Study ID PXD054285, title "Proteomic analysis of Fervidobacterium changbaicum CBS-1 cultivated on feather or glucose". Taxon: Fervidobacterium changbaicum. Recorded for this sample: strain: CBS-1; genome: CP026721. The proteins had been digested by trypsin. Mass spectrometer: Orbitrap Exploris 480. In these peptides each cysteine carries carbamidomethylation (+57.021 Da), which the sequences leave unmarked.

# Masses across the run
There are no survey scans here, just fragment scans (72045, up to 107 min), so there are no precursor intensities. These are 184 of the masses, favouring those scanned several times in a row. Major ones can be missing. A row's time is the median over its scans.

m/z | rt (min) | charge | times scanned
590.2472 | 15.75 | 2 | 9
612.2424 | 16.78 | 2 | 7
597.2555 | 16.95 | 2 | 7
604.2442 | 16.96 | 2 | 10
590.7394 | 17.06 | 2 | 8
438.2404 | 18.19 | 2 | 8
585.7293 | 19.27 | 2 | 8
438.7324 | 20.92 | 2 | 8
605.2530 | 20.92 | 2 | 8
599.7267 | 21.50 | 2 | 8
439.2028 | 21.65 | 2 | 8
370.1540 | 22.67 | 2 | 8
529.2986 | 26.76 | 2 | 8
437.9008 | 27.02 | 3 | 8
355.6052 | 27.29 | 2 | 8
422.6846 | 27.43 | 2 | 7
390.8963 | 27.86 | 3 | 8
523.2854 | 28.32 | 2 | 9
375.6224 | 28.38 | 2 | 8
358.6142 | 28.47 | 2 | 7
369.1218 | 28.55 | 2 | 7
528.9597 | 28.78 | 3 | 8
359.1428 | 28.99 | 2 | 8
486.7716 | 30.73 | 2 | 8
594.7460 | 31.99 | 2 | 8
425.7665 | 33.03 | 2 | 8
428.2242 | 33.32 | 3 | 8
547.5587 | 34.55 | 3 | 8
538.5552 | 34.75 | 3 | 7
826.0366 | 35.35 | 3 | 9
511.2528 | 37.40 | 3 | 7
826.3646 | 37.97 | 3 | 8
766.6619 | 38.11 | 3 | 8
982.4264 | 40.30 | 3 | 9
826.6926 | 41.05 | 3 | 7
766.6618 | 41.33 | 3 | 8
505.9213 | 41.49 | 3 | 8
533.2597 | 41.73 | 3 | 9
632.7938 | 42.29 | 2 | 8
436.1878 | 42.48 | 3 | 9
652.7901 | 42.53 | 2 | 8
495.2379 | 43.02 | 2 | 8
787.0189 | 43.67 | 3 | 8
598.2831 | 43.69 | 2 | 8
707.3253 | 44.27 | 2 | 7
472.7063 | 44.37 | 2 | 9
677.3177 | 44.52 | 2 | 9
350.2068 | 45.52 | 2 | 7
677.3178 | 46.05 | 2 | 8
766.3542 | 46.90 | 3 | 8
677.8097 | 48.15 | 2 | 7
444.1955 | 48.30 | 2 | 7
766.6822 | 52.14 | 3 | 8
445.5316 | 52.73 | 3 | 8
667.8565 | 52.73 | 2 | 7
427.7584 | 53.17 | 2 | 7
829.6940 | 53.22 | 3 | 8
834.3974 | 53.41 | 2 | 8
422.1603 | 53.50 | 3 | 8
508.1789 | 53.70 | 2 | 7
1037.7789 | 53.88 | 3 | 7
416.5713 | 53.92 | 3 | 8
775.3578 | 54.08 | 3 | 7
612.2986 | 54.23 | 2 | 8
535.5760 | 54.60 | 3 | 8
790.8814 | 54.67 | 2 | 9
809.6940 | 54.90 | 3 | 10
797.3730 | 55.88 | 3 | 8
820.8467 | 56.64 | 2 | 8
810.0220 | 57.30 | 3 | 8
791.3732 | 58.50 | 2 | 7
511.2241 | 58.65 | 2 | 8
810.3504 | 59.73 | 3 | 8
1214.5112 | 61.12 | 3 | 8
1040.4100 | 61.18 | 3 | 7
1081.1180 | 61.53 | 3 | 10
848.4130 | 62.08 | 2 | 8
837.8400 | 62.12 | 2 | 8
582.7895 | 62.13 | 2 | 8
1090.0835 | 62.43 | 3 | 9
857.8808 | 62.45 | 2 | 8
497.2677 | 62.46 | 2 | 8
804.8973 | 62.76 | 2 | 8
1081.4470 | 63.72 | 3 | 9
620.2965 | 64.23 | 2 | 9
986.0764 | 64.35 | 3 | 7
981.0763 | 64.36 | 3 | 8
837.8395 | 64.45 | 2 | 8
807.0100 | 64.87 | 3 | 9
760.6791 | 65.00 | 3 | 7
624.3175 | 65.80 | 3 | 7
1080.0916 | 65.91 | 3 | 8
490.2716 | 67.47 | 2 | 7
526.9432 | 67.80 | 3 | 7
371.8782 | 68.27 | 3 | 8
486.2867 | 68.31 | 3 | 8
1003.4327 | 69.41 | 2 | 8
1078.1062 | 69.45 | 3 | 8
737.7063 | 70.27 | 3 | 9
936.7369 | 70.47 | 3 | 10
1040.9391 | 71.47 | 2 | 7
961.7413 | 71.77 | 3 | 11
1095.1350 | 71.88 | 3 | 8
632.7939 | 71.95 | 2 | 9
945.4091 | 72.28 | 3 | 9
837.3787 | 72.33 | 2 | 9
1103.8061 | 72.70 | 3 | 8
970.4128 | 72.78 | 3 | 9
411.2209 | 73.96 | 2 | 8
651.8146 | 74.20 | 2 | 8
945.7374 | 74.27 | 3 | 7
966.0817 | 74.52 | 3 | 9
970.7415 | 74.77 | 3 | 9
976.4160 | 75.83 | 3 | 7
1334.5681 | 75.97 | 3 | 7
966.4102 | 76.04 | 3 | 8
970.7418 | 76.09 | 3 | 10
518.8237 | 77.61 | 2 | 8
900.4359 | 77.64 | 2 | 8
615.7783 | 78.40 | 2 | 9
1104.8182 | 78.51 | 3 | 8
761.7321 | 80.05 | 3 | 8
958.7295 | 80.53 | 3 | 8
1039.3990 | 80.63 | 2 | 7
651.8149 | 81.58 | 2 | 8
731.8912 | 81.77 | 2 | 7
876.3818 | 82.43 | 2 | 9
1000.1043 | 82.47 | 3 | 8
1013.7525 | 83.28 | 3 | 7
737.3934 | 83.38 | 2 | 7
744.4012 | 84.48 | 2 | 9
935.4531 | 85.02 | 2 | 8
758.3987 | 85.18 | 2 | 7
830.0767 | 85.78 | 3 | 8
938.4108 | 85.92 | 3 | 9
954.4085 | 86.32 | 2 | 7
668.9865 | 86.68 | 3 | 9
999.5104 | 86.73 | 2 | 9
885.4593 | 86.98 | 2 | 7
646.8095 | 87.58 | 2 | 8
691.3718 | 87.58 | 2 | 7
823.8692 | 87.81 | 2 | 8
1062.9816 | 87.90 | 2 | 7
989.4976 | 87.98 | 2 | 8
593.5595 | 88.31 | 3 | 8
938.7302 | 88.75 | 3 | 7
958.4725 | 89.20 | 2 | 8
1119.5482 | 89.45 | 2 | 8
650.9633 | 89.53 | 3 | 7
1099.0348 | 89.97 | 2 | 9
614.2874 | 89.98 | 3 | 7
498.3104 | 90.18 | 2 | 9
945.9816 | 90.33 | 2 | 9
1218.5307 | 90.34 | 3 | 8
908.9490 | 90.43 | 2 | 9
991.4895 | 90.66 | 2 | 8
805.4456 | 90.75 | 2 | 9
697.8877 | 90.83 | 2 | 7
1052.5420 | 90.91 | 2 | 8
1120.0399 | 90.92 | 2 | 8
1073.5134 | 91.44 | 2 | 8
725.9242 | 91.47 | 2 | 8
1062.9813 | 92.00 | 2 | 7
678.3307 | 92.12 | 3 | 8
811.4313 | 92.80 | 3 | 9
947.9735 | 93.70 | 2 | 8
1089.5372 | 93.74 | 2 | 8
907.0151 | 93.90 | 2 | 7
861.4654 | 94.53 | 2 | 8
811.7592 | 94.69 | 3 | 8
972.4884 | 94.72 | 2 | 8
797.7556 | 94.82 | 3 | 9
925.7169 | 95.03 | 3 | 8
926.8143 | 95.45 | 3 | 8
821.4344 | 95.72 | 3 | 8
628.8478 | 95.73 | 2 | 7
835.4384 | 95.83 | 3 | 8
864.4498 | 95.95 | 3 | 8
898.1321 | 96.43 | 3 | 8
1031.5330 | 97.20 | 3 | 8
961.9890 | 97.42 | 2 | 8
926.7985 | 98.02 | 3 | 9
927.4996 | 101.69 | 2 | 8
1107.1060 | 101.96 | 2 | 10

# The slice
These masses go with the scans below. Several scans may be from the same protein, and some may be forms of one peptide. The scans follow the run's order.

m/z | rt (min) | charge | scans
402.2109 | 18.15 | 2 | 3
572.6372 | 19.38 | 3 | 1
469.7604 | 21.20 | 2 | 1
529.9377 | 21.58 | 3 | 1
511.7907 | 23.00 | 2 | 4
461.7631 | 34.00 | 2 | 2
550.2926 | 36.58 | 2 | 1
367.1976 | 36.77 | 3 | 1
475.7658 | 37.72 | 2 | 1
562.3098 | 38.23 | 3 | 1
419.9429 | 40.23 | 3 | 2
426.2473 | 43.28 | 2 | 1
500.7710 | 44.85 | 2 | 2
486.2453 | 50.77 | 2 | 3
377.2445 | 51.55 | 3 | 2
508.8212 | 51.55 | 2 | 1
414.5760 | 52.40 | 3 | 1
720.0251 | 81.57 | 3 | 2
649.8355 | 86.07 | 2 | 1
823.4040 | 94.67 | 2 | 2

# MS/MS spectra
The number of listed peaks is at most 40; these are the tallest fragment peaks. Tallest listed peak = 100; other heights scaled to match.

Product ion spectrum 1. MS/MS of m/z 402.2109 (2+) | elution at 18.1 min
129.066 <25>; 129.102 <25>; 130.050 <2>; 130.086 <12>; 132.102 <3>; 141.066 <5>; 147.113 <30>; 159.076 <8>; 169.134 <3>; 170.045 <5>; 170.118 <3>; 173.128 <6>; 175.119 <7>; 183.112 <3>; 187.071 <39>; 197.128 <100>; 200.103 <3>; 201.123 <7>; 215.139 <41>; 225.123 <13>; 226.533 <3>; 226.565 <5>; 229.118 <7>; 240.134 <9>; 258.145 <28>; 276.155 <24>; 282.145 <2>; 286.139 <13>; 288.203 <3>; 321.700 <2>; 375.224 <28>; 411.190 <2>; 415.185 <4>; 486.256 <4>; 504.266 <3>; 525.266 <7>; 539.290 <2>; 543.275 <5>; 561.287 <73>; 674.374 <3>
Peaks accounted for: y1 +K = 147.11; y2 +E = 276.16; y3 +V = 375.22; y4 +E = 504.27; y5 +G = 561.29; y6 +I = 674.37; y1-H2O = 129.10; y1-NH3 = 130.09; y2-H2O = 258.15; y4-H2O = 486.26; y5-H2O = 543.28; b2-H2O = 225.12; b3-H2O = 282.15; b4-H2O = 411.19; a2 = 215.14; internal GE-CO = 159.08; internal GE = 187.07; internal EV-CO = 201.12; internal EV = 229.12; internal GEV = 286.14; internal GEVE = 415.19
Rank 1: EIGEVEK (prob. 0.99)
Protein: Phospho-sugar mutase (CBS1_03985, A0ABX5QRM6)

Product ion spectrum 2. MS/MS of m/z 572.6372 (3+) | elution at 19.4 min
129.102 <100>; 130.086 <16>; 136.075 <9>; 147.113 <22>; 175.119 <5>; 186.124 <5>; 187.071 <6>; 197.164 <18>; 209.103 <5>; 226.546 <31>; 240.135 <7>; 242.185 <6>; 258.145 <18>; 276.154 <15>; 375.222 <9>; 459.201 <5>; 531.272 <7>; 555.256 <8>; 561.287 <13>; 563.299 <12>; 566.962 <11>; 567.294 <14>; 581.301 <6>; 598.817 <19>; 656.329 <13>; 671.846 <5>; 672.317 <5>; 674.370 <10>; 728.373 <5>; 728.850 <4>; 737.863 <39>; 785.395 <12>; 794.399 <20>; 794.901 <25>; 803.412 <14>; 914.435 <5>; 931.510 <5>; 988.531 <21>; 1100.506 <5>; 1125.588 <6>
Relative to scan 1, this peptide measures about 912.48 Da heavier. Shared peaks include that scan's y1, y2, y3, y5 and y6.
Peaks accounted for: y1 +K = 147.11; y2 +E = 276.15; y3 +V = 375.22; y5 +GE = 561.29; y6 +I = 674.37; y7 +E = 803.41; y8 +K = 931.51; y9 +G = 988.53; y10 +H = 1125.59; y10 2+ = 563.30; y11 2+ +A = 598.82; y12 2+ +D = 656.33; y13 2+ +Y = 737.86; y14 2+ +I = 794.40; b2 +KI = 242.19; b6 = 728.37; b7 +G = 785.40; y1-H2O = 129.10; y1-NH3 = 130.09; y2-H2O = 258.15; y13-H2O 2+ = 728.85; parent-NH3 3+ = 566.96; internal GK = 186.12; internal DA = 187.07; internal AH = 209.10; imm. Y = 136.08; parent-NH3 3+ 13C = 567.29; y14 2+ 13C = 794.90
Rank 1: KIYDAHGKEIGEVEK (prob. 0.99)
Protein: Phospho-sugar mutase (CBS1_03985, A0ABX5QRM6)

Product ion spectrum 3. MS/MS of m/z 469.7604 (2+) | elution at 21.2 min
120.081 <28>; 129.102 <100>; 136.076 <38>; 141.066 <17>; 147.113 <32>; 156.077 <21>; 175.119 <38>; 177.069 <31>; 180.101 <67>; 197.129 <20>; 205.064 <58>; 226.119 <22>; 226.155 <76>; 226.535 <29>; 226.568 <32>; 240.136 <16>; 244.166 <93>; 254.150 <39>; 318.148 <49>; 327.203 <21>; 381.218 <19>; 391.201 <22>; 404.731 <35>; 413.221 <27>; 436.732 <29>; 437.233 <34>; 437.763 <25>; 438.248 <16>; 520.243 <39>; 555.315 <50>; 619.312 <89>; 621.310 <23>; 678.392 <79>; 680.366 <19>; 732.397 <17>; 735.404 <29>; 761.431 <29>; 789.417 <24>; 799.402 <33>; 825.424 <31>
Peaks accounted for: y1 +K = 147.11; y5 = 678.39; y6 +M[Oxidation] = 825.42; y6 2+ = 413.22; y1-H2O = 129.10; y6-CH4SO = 761.43; y6-CH4SO 2+ = 381.22; b2-CH4SO = 197.13; parent-CH4SO 2+ = 437.76; imm. F = 120.08
Rank 1: IM[Oxidation]EVFRK (prob. 0.90)
Protein: Phospho-sugar mutase (CBS1_03985, A0ABX5QRM6)
Probably mixed in: M[Oxidation]GIVEM[Oxidation]PK, 2+, precursor 468.73. Ions: b2 = 205.06; y2 = 244.17; b3 = 318.15; y3 = 391.20; y4 = 520.24; y5 = 619.31; y6 = 732.40; y7 = 789.42

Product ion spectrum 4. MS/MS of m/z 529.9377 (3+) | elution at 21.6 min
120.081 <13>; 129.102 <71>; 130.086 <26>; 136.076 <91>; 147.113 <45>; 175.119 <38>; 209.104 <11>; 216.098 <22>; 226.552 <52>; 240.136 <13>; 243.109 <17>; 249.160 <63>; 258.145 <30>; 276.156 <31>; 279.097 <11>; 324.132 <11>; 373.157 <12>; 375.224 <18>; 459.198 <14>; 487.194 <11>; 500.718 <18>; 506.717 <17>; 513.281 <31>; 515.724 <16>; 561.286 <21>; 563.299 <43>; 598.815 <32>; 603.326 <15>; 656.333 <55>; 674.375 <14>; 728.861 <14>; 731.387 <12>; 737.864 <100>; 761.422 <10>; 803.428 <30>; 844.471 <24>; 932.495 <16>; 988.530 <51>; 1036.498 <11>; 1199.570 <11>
Relative to scan 2, this peptide measures about 128.10 Da lighter. Recurring here: scan 2's y5, y6, y7, y9, y10 2+, y11 2+, y12 2+ and y13 2+.
Peaks accounted for: y1 +K = 147.11; y2 +E = 276.16; y3 +V = 375.22; y5 +GE = 561.29; y6 +I = 674.38; y7 +E = 803.43; y9 +GK = 988.53; y10 2+ +H = 563.30; y11 2+ +A = 598.82; y12 2+ +D = 656.33; y13 2+ +Y = 737.86; y1-H2O = 129.10; y1-NH3 = 130.09; y2-H2O = 258.15; y13-H2O 2+ = 728.86; a2 = 249.16; internal AH = 209.10; internal YD = 279.10; internal DAH = 324.13; internal YDAH = 487.19; imm. Y = 136.08
Rank 1: IYDAHGKEIGEVEK (prob. 0.99)
Protein: Phospho-sugar mutase (CBS1_03985, A0ABX5QRM6)

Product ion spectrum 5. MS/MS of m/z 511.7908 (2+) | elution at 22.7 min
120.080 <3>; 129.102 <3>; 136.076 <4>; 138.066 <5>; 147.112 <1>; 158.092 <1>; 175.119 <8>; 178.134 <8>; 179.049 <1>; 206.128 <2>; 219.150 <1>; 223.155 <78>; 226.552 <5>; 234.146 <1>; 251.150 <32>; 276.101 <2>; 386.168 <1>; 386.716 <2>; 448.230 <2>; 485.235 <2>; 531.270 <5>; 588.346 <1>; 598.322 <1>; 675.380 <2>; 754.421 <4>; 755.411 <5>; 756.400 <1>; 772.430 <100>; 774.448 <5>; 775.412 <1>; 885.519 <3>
Peaks accounted for: y1 +R = 175.12; y5 = 588.35; y6 +S = 675.38; y7 +P = 772.43; y7 2+ = 386.72; y8 +I = 885.52; b2 +HI = 251.15; y1-NH3 = 158.09; y7-H2O = 754.42; y7-NH3 = 755.41; a2 = 223.16; internal PSSN = 386.17; internal PSSNV = 485.24; internal PSSNVL = 598.32
Rank 1: HIPSSNVLR (prob. 0.99)
Protein: Phospho-sugar mutase (CBS1_03985, A0ABX5QRM6)

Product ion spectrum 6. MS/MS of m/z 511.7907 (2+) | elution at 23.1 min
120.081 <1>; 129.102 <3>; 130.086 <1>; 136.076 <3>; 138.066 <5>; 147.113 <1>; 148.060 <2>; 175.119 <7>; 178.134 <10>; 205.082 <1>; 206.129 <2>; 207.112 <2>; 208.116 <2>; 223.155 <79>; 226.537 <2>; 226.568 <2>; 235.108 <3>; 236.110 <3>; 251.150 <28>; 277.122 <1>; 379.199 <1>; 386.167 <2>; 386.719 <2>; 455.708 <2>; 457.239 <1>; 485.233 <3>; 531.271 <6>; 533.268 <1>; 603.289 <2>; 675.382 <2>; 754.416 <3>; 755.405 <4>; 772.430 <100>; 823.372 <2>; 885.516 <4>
Same precursor as scan 5 and at about the same time. Shared peaks include scan 5's b2, y1, y6, y7, y7 2+ and y8.
Peaks accounted for: y1 +R = 175.12; y6 = 675.38; y7 +P = 772.43; y7 2+ = 386.72; y8 +I = 885.52; b2 +HI = 251.15; y7-H2O = 754.42; y7-NH3 = 755.41; a2 = 223.16; internal PSSN = 386.17; internal PSSNV = 485.23
Rank 1: HIPSSNVLR (prob. 0.98)
Protein: Phospho-sugar mutase (CBS1_03985, A0ABX5QRM6)

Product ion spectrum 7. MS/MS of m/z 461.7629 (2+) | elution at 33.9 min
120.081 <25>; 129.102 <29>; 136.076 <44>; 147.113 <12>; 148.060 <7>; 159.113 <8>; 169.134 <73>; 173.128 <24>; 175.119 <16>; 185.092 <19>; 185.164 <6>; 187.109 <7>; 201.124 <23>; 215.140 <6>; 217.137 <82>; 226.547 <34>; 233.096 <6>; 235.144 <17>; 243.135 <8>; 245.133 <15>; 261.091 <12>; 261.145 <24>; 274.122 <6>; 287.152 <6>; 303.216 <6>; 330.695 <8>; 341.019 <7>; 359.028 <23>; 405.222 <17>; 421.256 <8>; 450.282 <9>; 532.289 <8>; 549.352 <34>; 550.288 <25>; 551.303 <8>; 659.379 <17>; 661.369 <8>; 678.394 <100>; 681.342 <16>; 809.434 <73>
Relative to scan 3, this peptide measures about 16.00 Da lighter. Shared peaks include scan 3's y1 and y5. Moved by the same mass, divided by the ion's charge: scan 3's y6 to 809.43, y6 2+ to 405.22.
Peaks accounted for: y1 +K = 147.11; y2 +R = 303.22; y3 +F = 450.28; y4 +V = 549.35; y5 +E = 678.39; y6 +M = 809.43; y6 2+ = 405.22; b2 +IM = 245.13; y1-H2O = 129.10; y5-NH3 = 661.37; y5-H2O 2+ = 330.70; a2 = 217.14; internal ME-CO = 233.10; internal ME = 261.09; internal EVFR = 532.29; imm. F = 120.08
Rank 1: IMEVFRK (prob. 0.99)
Protein: Phospho-sugar mutase (CBS1_03985, A0ABX5QRM6)

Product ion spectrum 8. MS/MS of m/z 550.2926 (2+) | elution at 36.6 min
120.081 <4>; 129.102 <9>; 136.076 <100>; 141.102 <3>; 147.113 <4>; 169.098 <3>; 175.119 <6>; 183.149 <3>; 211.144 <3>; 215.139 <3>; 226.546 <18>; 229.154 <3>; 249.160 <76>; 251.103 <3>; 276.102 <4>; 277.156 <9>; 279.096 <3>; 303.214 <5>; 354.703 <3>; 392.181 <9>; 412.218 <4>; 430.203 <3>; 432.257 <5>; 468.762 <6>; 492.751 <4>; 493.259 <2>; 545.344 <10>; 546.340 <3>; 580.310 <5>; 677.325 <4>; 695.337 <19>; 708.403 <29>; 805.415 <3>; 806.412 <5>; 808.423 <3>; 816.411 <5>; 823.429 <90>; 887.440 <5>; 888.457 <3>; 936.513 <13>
Peaks accounted for: y1 +K = 147.11; y2 +R = 303.21; y3 +E = 432.26; y4 +L = 545.34; y5 +Y = 708.40; y5 2+ = 354.70; y6 +D = 823.43; y6 2+ = 412.22; y7 +I = 936.51; y7 2+ = 468.76; b2 +YI = 277.16; b3 +D = 392.18; y1-H2O = 129.10; y6-H2O = 805.42; y6-NH3 = 806.41; a2 = 249.16; internal DY-CO = 251.10; internal DY = 279.10; imm. Y = 136.08
Rank 1: YIDYLERK (prob. 0.99)
Protein: Phospho-sugar mutase (CBS1_03985, A0ABX5QRM6)

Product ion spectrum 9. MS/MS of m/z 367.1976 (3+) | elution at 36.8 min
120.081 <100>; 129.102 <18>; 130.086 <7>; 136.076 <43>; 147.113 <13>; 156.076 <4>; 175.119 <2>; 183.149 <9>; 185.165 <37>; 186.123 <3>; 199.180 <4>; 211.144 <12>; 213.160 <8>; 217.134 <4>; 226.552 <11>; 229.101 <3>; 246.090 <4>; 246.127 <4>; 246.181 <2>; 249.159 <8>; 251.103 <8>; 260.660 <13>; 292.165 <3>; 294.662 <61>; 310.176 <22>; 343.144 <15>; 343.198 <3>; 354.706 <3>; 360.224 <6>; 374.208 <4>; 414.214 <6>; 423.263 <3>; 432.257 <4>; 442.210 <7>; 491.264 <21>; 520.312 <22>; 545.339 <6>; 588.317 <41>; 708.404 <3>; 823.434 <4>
The same neutral mass as scan 8, in a different charge state and at about the same time. Recurring here: scan 8's y1, y3, y4, y5, y5 2+ and y6.
Peaks accounted for: y1 +K = 147.11; y3 +ER = 432.26; y4 +L = 545.34; y5 +Y = 708.40; y5 2+ = 354.71; y6 +D = 823.43; y1-H2O = 129.10; y1-NH3 = 130.09; a2 = 249.16; imm. Y = 136.08
Rank 1: YIDYLERK (prob. 0.99)
Protein: Phospho-sugar mutase (CBS1_03985, A0ABX5QRM6)

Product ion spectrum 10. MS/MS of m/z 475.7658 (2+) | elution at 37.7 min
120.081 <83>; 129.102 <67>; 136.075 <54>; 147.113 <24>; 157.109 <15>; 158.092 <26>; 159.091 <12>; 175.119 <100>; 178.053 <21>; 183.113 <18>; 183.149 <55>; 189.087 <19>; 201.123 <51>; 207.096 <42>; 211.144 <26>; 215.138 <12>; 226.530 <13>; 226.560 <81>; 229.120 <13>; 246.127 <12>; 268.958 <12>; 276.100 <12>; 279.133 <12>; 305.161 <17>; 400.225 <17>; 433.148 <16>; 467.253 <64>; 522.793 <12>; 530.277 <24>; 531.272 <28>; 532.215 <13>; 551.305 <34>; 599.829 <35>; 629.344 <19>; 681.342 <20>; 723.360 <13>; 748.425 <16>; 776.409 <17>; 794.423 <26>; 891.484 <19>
Peaks accounted for: y1 +R = 175.12; y5 = 681.34; y6 +I = 794.42; b4 = 530.28; b5 +V = 629.34; b6 +F = 776.41; y1-H2O = 157.11; y1-NH3 = 158.09; y2-NH3 = 305.16; parent-NH3 2+ = 467.25; imm. F = 120.08
Rank 1: RIMEVFR (prob. 0.99)
Protein: Phospho-sugar mutase (CBS1_03985, A0ABX5QRM6)

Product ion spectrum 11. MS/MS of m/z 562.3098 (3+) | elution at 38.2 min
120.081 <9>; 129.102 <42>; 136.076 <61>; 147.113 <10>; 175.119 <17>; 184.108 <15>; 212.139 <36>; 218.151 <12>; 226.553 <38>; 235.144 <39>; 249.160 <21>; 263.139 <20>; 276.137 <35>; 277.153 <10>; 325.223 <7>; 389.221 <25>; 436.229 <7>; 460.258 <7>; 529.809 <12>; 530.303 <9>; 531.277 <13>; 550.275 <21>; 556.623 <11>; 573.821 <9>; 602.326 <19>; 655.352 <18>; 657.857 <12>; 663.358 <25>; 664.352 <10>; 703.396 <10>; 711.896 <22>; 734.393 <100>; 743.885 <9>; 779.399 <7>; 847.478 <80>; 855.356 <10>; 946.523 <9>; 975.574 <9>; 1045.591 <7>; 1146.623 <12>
Peaks accounted for: y1 +K = 147.11; y2 +A = 218.15; y6 = 703.40; y8 +DK = 946.52; y9 +V = 1045.59; y10 +T = 1146.62; y10 2+ = 573.82; y11 2+ +Y = 655.35; y12 2+ +I = 711.90; b2 +VY = 263.14; b12 2+ = 734.39; y1-H2O = 129.10; a2 = 235.14; imm. Y = 136.08
Rank 1: VYIYTVDKVKEEAK (prob. 0.99)
Protein: Phospho-sugar mutase (CBS1_03985, A0ABX5QRM6)

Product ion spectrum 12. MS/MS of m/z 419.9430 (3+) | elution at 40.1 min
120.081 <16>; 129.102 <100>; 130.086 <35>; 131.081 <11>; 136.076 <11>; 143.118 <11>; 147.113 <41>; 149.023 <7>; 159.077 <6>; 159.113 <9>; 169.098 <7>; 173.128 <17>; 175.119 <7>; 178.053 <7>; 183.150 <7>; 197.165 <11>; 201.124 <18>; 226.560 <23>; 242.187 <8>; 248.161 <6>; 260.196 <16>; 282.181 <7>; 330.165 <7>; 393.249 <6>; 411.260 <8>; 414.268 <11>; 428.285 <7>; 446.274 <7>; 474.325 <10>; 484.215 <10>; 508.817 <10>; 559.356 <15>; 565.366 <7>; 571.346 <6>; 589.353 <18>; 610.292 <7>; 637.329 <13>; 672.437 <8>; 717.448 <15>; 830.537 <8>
Peaks accounted for: y1 +K = 147.11; y2 +L = 260.20; y4 +TI = 474.33; y5 +D = 589.35; y6 +K = 717.45; y7 +I = 830.54; y9 2+ +SV = 508.82; y10 2+ +L = 565.37; b2 +KL = 242.19; b4 +SV = 428.29; y1-H2O = 129.10; y1-NH3 = 130.09; y5-H2O = 571.35; b4-NH3 = 411.26; parent-NH3 3+ = 414.27; internal DTI = 330.17
Rank 1: KLSVIKDTILK (prob. 0.99)
Protein: Phospho-sugar mutase (CBS1_03985, A0ABX5QRM6)

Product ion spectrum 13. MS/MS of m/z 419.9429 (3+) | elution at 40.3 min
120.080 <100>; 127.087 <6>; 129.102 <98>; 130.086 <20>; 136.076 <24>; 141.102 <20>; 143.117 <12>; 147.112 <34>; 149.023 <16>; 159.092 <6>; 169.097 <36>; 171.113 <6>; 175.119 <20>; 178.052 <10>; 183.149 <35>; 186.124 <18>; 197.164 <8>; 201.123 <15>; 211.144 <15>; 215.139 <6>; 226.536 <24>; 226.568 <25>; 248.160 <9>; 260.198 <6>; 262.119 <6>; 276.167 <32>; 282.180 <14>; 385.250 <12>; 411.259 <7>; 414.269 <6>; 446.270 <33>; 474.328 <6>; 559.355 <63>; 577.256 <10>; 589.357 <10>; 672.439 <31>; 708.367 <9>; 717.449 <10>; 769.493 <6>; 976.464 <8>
Same precursor as scan 12 and at about the same time. Recurring here: scan 12's y1, y2, y4, y5 and y6.
Peaks accounted for: y1 +K = 147.11; y2 +L = 260.20; y4 +TI = 474.33; y5 +D = 589.36; y6 +K = 717.45; y1-H2O = 129.10; y1-NH3 = 130.09; b4-NH3 = 411.26; parent-NH3 3+ = 414.27
Rank 1: KLSVIKDTILK (prob. 0.90)
Protein: Phospho-sugar mutase (CBS1_03985, A0ABX5QRM6)

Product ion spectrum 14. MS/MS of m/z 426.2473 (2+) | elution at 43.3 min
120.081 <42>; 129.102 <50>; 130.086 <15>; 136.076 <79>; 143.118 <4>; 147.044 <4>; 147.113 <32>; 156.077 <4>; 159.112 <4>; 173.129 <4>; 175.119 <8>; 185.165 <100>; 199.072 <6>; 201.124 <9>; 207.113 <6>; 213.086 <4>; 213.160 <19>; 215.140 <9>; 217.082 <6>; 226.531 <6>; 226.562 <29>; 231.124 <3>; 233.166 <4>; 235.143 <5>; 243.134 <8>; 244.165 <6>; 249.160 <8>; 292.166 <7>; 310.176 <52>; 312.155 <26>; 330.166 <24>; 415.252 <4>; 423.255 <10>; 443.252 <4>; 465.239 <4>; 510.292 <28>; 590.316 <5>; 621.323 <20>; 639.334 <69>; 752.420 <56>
Peaks accounted for: y1 +K = 147.11; y2 +Y = 310.18; y3 +L = 423.26; y4 +S = 510.29; y5 +E = 639.33; y6 +L = 752.42; b2 +VL = 213.16; y1-H2O = 129.10; y1-NH3 = 130.09; y2-H2O = 292.17; y5-H2O = 621.32; a2 = 185.17; internal SL-CO = 173.13; internal ES-H2O = 199.07; internal SL = 201.12; internal LE-CO = 215.14; internal ES = 217.08; internal LE = 243.13; internal LES-H2O = 312.16; internal LES = 330.17; internal LESL = 443.25; imm. Y = 136.08
Rank 1: VLESLYK (prob. 0.99)
Protein: Phospho-sugar mutase (CBS1_03985, A0ABX5QRM6)

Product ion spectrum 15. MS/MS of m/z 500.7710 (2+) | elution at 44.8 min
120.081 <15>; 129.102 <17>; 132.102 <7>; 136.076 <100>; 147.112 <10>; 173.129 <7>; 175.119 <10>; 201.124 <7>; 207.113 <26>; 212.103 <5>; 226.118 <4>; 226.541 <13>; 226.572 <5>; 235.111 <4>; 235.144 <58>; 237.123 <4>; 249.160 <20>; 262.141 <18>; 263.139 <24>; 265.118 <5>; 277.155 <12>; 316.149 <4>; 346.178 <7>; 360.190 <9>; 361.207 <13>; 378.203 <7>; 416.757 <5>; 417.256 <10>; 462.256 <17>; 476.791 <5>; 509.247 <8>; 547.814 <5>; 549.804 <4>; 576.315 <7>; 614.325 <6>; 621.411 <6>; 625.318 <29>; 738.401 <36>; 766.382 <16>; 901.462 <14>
Relative to scan 11, the neutral mass is about 684.38 Da lighter. Recurring here: scan 11's b2 and y1. Moved by the same mass: that scan's y8 to 262.14 (y2 here), y9 to 361.21 (y3 here).
Peaks accounted for: y1 +K = 147.11; y2 +D = 262.14; y3 +V = 361.21; y4 +T = 462.26; y5 +Y = 625.32; y6 +I = 738.40; y7 +Y = 901.46; b2 +VY = 263.14; y1-H2O = 129.10; a2 = 235.14; internal TV-CO = 173.13; internal TV = 201.12; internal YT-CO = 237.12; internal YI-CO = 249.16; internal YT = 265.12; internal YI = 277.16; internal TVD = 316.15; internal IYT-H2O = 360.19; internal IYT = 378.20; imm. Y = 136.08
Rank 1: VYIYTVDK (prob. 0.99)
Protein: Phospho-sugar mutase (CBS1_03985, A0ABX5QRM6)

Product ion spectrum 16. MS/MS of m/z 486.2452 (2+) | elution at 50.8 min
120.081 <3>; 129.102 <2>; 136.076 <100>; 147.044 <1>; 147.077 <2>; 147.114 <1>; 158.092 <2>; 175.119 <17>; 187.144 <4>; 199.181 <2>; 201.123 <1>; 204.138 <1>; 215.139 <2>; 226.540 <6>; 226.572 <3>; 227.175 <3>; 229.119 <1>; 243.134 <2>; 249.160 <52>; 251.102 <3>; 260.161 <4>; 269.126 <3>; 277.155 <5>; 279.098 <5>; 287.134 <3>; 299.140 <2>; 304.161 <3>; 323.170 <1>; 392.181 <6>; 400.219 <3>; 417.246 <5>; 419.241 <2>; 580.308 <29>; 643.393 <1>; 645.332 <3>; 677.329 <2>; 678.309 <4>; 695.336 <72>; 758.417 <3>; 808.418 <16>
Relative to scan 8, the neutral mass is about 128.09 Da lighter. Recurring here: scan 8's b2 and b3. Shifted by that mass: scan 8's y2 to 175.12 (y1 here), y3 to 304.16 (y2 here), y4 to 417.25 (y3 here), y5 to 580.31 (y4 here), y6 to 695.34 (y5 here).
Peaks accounted for: y1 +R = 175.12; y2 +E = 304.16; y3 +L = 417.25; y4 +Y = 580.31; y5 +D = 695.34; y6 +I = 808.42; b2 +YI = 277.16; b3 +D = 392.18; y1-NH3 = 158.09; y2-NH3 = 287.13; y3-NH3 = 400.22; y5-H2O = 677.33; y5-NH3 = 678.31; a2 = 249.16; internal ID-CO = 201.12; internal LE-CO = 215.14; internal ID = 229.12; internal LE = 243.13; internal DY-CO = 251.10; internal DY = 279.10; imm. Y = 136.08
Rank 1: YIDYLER (prob. 0.99)
Protein: Phospho-sugar mutase (CBS1_03985, A0ABX5QRM6)

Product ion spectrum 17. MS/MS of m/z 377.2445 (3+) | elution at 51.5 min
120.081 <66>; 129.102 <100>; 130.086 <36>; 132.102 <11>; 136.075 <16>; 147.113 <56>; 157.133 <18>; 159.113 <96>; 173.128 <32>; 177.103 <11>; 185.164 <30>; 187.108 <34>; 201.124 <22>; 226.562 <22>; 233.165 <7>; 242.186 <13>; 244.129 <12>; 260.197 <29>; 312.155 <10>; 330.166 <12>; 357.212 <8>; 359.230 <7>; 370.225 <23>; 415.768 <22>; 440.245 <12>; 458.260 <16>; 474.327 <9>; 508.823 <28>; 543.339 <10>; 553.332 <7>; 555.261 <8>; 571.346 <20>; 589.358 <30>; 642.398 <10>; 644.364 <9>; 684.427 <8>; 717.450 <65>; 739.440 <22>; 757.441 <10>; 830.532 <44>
Compared with scan 13, this peptide measures about 128.10 Da lighter. Recurring here: that scan's y1, y2, y4, y5 and y6.
Peaks accounted for: y1 +K = 147.11; y2 +L = 260.20; y4 +TI = 474.33; y5 +D = 589.36; y6 +K = 717.45; y6 2+ = 359.23; y7 +I = 830.53; y7 2+ = 415.77; y9 2+ +SV = 508.82; b2 +LS = 201.12; b7 = 757.44; y1-H2O = 129.10; y1-NH3 = 130.09; y2-H2O = 242.19; y5-H2O = 571.35; b7-H2O = 739.44; b7-H2O 2+ = 370.23; a2 = 173.13; internal SV-CO = 159.11; internal SV = 187.11; internal KD = 244.13; internal DTI-H2O = 312.16; internal DTI = 330.17; internal IKD = 357.21; internal IKDT = 458.26
Rank 1: LSVIKDTILK (prob. 0.99)
Protein: Phospho-sugar mutase (CBS1_03985, A0ABX5QRM6)

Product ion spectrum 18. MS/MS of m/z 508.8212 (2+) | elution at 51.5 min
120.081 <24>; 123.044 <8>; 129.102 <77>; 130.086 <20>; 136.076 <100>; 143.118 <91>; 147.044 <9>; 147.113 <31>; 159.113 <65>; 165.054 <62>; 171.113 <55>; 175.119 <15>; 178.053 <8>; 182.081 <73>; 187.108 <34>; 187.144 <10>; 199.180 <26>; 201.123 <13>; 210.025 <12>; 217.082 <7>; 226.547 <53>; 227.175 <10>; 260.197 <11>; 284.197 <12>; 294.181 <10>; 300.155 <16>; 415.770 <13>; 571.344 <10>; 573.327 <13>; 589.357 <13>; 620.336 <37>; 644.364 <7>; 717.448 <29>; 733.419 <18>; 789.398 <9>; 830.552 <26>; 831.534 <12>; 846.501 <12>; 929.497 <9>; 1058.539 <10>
Compared with scan 17, this peptide measures about 113.08 Da lighter. Recurring here: that scan's y1, y2, y5, y6 and y7 2+. Moved by the same mass: scan 17's b7 to 644.36 (b6 here).
Peaks accounted for: y1 +K = 147.11; y2 +L = 260.20; y5 +DTI = 589.36; y6 +K = 717.45; y7 2+ +I = 415.77; b2 +SV = 187.11; b6 = 644.36; y1-H2O = 129.10; y1-NH3 = 130.09; y5-H2O = 571.34; a2 = 159.11
Rank 1: SVIKDTILK (prob. 0.99)
Protein: Phospho-sugar mutase (CBS1_03985, A0ABX5QRM6)

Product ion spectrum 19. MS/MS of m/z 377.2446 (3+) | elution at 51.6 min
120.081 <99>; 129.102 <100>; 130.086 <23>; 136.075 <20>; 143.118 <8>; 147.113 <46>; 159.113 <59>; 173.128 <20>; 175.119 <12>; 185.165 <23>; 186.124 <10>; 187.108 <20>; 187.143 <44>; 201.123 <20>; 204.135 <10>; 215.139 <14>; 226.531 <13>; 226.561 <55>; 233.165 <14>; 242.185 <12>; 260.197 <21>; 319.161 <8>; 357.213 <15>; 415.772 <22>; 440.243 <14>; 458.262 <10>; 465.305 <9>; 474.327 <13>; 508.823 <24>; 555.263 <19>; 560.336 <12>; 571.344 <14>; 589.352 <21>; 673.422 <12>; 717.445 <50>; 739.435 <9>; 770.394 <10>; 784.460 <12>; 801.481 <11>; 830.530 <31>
Same precursor as scan 17 and at about the same time. Shared peaks include scan 17's y1, y2, y4, y5, y6, y7, y7 2+ and y9 2+.
Peaks accounted for: y1 +K = 147.11; y2 +L = 260.20; y3 2+ +I = 187.14; y4 +T = 474.33; y5 +D = 589.35; y6 +K = 717.45; y7 +I = 830.53; y7 2+ = 415.77; y8 2+ +V = 465.31; y9 2+ +S = 508.82; b2 +LS = 201.12; y1-H2O = 129.10; y1-NH3 = 130.09; y2-H2O = 242.19; y5-H2O = 571.34; b7-H2O = 739.44; a2 = 173.13; internal IKD = 357.21; internal IKDT = 458.26
Rank 1: LSVIKDTILK (prob. 0.99)
Protein: Phospho-sugar mutase (CBS1_03985, A0ABX5QRM6)

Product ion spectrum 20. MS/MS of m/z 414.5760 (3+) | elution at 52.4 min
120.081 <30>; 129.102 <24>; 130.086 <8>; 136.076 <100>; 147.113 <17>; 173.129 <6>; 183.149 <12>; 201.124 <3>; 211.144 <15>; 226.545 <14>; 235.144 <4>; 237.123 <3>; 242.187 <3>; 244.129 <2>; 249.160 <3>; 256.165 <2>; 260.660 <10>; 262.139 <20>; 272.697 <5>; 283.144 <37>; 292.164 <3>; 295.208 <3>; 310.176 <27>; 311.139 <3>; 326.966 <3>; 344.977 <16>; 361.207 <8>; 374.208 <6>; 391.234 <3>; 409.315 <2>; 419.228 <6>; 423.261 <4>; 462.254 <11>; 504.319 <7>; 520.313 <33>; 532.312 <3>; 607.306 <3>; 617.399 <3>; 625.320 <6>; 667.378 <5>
Relative to scan 15, this peptide measures about 241.18 Da heavier. The peaks in common include that scan's y1, y2, y3, y4 and y5. Moved by the same mass: scan 15's b2 to 504.32 (b4 here).
Peaks accounted for: y1 +K = 147.11; y2 +D = 262.14; y3 +V = 361.21; y4 +T = 462.25; y5 +Y = 625.32; b2 +LK = 242.19; b4 +VY = 504.32; b5 +I = 617.40; y1-H2O = 129.10; y1-NH3 = 130.09; y2-H2O = 244.13; y5-H2O = 607.31; internal KVY = 391.23; imm. Y = 136.08
Rank 1: LKVYIYTVDK (prob. 0.99)
Protein: Phospho-sugar mutase (CBS1_03985, A0ABX5QRM6)

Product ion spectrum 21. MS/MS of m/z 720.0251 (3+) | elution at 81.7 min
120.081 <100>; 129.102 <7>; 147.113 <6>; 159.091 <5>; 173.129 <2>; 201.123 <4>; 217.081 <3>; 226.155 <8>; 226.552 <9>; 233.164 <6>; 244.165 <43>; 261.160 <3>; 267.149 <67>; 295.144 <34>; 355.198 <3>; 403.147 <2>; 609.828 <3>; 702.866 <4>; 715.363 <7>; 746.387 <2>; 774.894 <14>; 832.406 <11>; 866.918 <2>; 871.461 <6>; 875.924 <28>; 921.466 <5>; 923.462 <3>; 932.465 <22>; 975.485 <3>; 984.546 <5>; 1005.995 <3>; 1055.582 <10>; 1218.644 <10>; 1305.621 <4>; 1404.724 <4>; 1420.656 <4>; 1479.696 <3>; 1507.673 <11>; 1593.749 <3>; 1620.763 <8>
Peaks accounted for: y1 +K = 147.11; y2 +P = 244.17; y7 = 715.36; y8 +R = 871.46; y9 +I = 984.55; y10 +A = 1055.58; y11 +Y = 1218.64; y11 2+ = 609.83; y12 +W = 1404.72; y12 2+ = 702.87; y13 2+ +S = 746.39; y14 2+ +G = 774.89; y15 2+ +D = 832.41; y16 2+ +S = 875.92; y17 2+ +L = 932.47; y18 2+ +F = 1006.00; b2 +FF = 295.14; y1-H2O = 129.10; y2-H2O = 226.16; y3-H2O = 355.20; y16-H2O 2+ = 866.92; y17-H2O 2+ = 923.46; a2 = 267.15; internal LS-CO = 173.13; internal LS = 201.12; internal FL-CO = 233.16; internal FL = 261.16; imm. F = 120.08; imm. W = 159.09
Rank 1: FFLSDGSWYAIRPSGTEPK (prob. 0.99)
Protein: Phospho-sugar mutase (CBS1_03985, A0ABX5QRM6)

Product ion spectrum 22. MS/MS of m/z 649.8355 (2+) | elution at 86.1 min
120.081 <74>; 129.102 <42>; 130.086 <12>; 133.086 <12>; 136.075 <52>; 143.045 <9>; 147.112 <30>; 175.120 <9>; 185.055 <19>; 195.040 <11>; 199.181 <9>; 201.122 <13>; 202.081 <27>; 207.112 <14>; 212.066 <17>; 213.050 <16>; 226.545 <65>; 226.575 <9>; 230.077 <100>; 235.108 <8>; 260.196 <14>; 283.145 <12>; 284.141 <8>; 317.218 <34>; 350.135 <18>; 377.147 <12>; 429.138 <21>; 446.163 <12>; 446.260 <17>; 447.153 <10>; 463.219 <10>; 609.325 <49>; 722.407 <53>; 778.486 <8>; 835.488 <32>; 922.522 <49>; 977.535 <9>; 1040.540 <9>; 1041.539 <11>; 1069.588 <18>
Peaks accounted for: y1 +K = 147.11; y2 +L = 260.20; y3 +G = 317.22; y4 +E = 446.26; y5 +Y = 609.33; y6 +I = 722.41; y7 +L = 835.49; y8 +S = 922.52; y9 +F = 1069.59; b2 +DN = 230.08; b3 +F = 377.15; y1-H2O = 129.10; y1-NH3 = 130.09; b2-H2O = 212.07; b2-NH3 = 213.05; b4-H2O = 446.16; b4-NH3 = 447.15; a2 = 202.08; internal SL = 201.12; internal FS-CO = 207.11; internal FS = 235.11; internal YEG = 350.14; internal IYEG = 463.22; imm. F = 120.08; imm. Y = 136.08
Rank 1: DNFSLIYEGLK (prob. 0.99)
Protein: Phospho-sugar mutase (CBS1_03985, A0ABX5QRM6)

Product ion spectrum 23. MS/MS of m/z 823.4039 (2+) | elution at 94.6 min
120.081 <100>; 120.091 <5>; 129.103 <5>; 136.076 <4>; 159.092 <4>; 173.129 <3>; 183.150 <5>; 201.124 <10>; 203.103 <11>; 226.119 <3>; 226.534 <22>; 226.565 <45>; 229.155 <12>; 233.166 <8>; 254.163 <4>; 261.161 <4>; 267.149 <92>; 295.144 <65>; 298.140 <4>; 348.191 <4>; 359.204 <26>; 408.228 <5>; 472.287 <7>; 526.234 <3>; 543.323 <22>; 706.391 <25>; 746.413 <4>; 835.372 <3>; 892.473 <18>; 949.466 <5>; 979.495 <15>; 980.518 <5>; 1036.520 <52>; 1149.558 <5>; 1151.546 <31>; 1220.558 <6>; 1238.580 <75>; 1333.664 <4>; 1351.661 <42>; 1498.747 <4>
Against scan 21, the neutral mass is about 512.26 Da lighter. The peaks in common include scan 21's b2. Moved by the same mass: that scan's y7 to 203.10 (y2 here), y8 to 359.20 (y3 here), y9 to 472.29 (y4 here), y10 to 543.32 (y5 here), y11 to 706.39 (y6 here).
Peaks accounted for: y2 +PS = 203.10; y3 +R = 359.20; y4 +I = 472.29; y5 +A = 543.32; y6 +Y = 706.39; y7 +W = 892.47; y8 +S = 979.50; y9 +G = 1036.52; y10 +D = 1151.55; y11 +S = 1238.58; y12 +L = 1351.66; y13 +F = 1498.75; b2 +FF = 295.14; b3 +L = 408.23; y11-H2O = 1220.56; y12-H2O = 1333.66; a2 = 267.15; internal LS-CO = 173.13; internal LS = 201.12; internal FL-CO = 233.17; internal RP = 254.16; internal FL = 261.16; internal FLS = 348.19; imm. F = 120.08; imm. Y = 136.08; imm. W = 159.09
Rank 1: FFLSDGSWYAIRPS (prob. 0.99)
Protein: Phospho-sugar mutase (CBS1_03985, A0ABX5QRM6)

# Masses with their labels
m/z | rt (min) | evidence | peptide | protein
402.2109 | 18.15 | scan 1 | EIGEVEK | Phospho-sugar mutase (A0ABX5QRM6)
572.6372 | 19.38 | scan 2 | KIYDAHGKEIGEVEK | Phospho-sugar mutase (A0ABX5QRM6)
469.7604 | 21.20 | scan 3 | IM[Oxidation]EVFRK | Phospho-sugar mutase (A0ABX5QRM6)
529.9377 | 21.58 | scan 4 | IYDAHGKEIGEVEK | Phospho-sugar mutase (A0ABX5QRM6)
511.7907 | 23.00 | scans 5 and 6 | HIPSSNVLR | Phospho-sugar mutase (A0ABX5QRM6)
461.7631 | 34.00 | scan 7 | IMEVFRK | Phospho-sugar mutase (A0ABX5QRM6)
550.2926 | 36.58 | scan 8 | YIDYLERK | Phospho-sugar mutase (A0ABX5QRM6)
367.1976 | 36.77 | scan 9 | YIDYLERK | Phospho-sugar mutase (A0ABX5QRM6)
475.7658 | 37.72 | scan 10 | RIMEVFR | Phospho-sugar mutase (A0ABX5QRM6)
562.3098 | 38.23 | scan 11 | VYIYTVDKVKEEAK | Phospho-sugar mutase (A0ABX5QRM6)
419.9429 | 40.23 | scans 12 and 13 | KLSVIKDTILK | Phospho-sugar mutase (A0ABX5QRM6)
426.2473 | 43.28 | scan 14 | VLESLYK | Phospho-sugar mutase (A0ABX5QRM6)
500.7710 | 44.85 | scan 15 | VYIYTVDK | Phospho-sugar mutase (A0ABX5QRM6)
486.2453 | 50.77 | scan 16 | YIDYLER | Phospho-sugar mutase (A0ABX5QRM6)
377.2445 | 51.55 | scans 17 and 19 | LSVIKDTILK | Phospho-sugar mutase (A0ABX5QRM6)
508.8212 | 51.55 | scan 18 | SVIKDTILK | Phospho-sugar mutase (A0ABX5QRM6)
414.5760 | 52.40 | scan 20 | LKVYIYTVDK | Phospho-sugar mutase (A0ABX5QRM6)
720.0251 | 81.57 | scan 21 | FFLSDGSWYAIRPSGTEPK | Phospho-sugar mutase (A0ABX5QRM6)
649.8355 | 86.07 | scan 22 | DNFSLIYEGLK | Phospho-sugar mutase (A0ABX5QRM6)
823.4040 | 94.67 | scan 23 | FFLSDGSWYAIRPS | Phospho-sugar mutase (A0ABX5QRM6)

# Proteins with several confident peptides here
- Scans 1, 2, 3, 4, 5, 6, 7, 8, 9, 10, 11, 12, 13, 14, 15, 16, 17, 18, 19, 20, 21, 22 and 23: 18 peptides of Phospho-sugar mutase (CBS1_03985, A0ABX5QRM6). These scans cover residues 439-445, 453-463, 470-477, 491-556 and 558-568 of its 573 residues.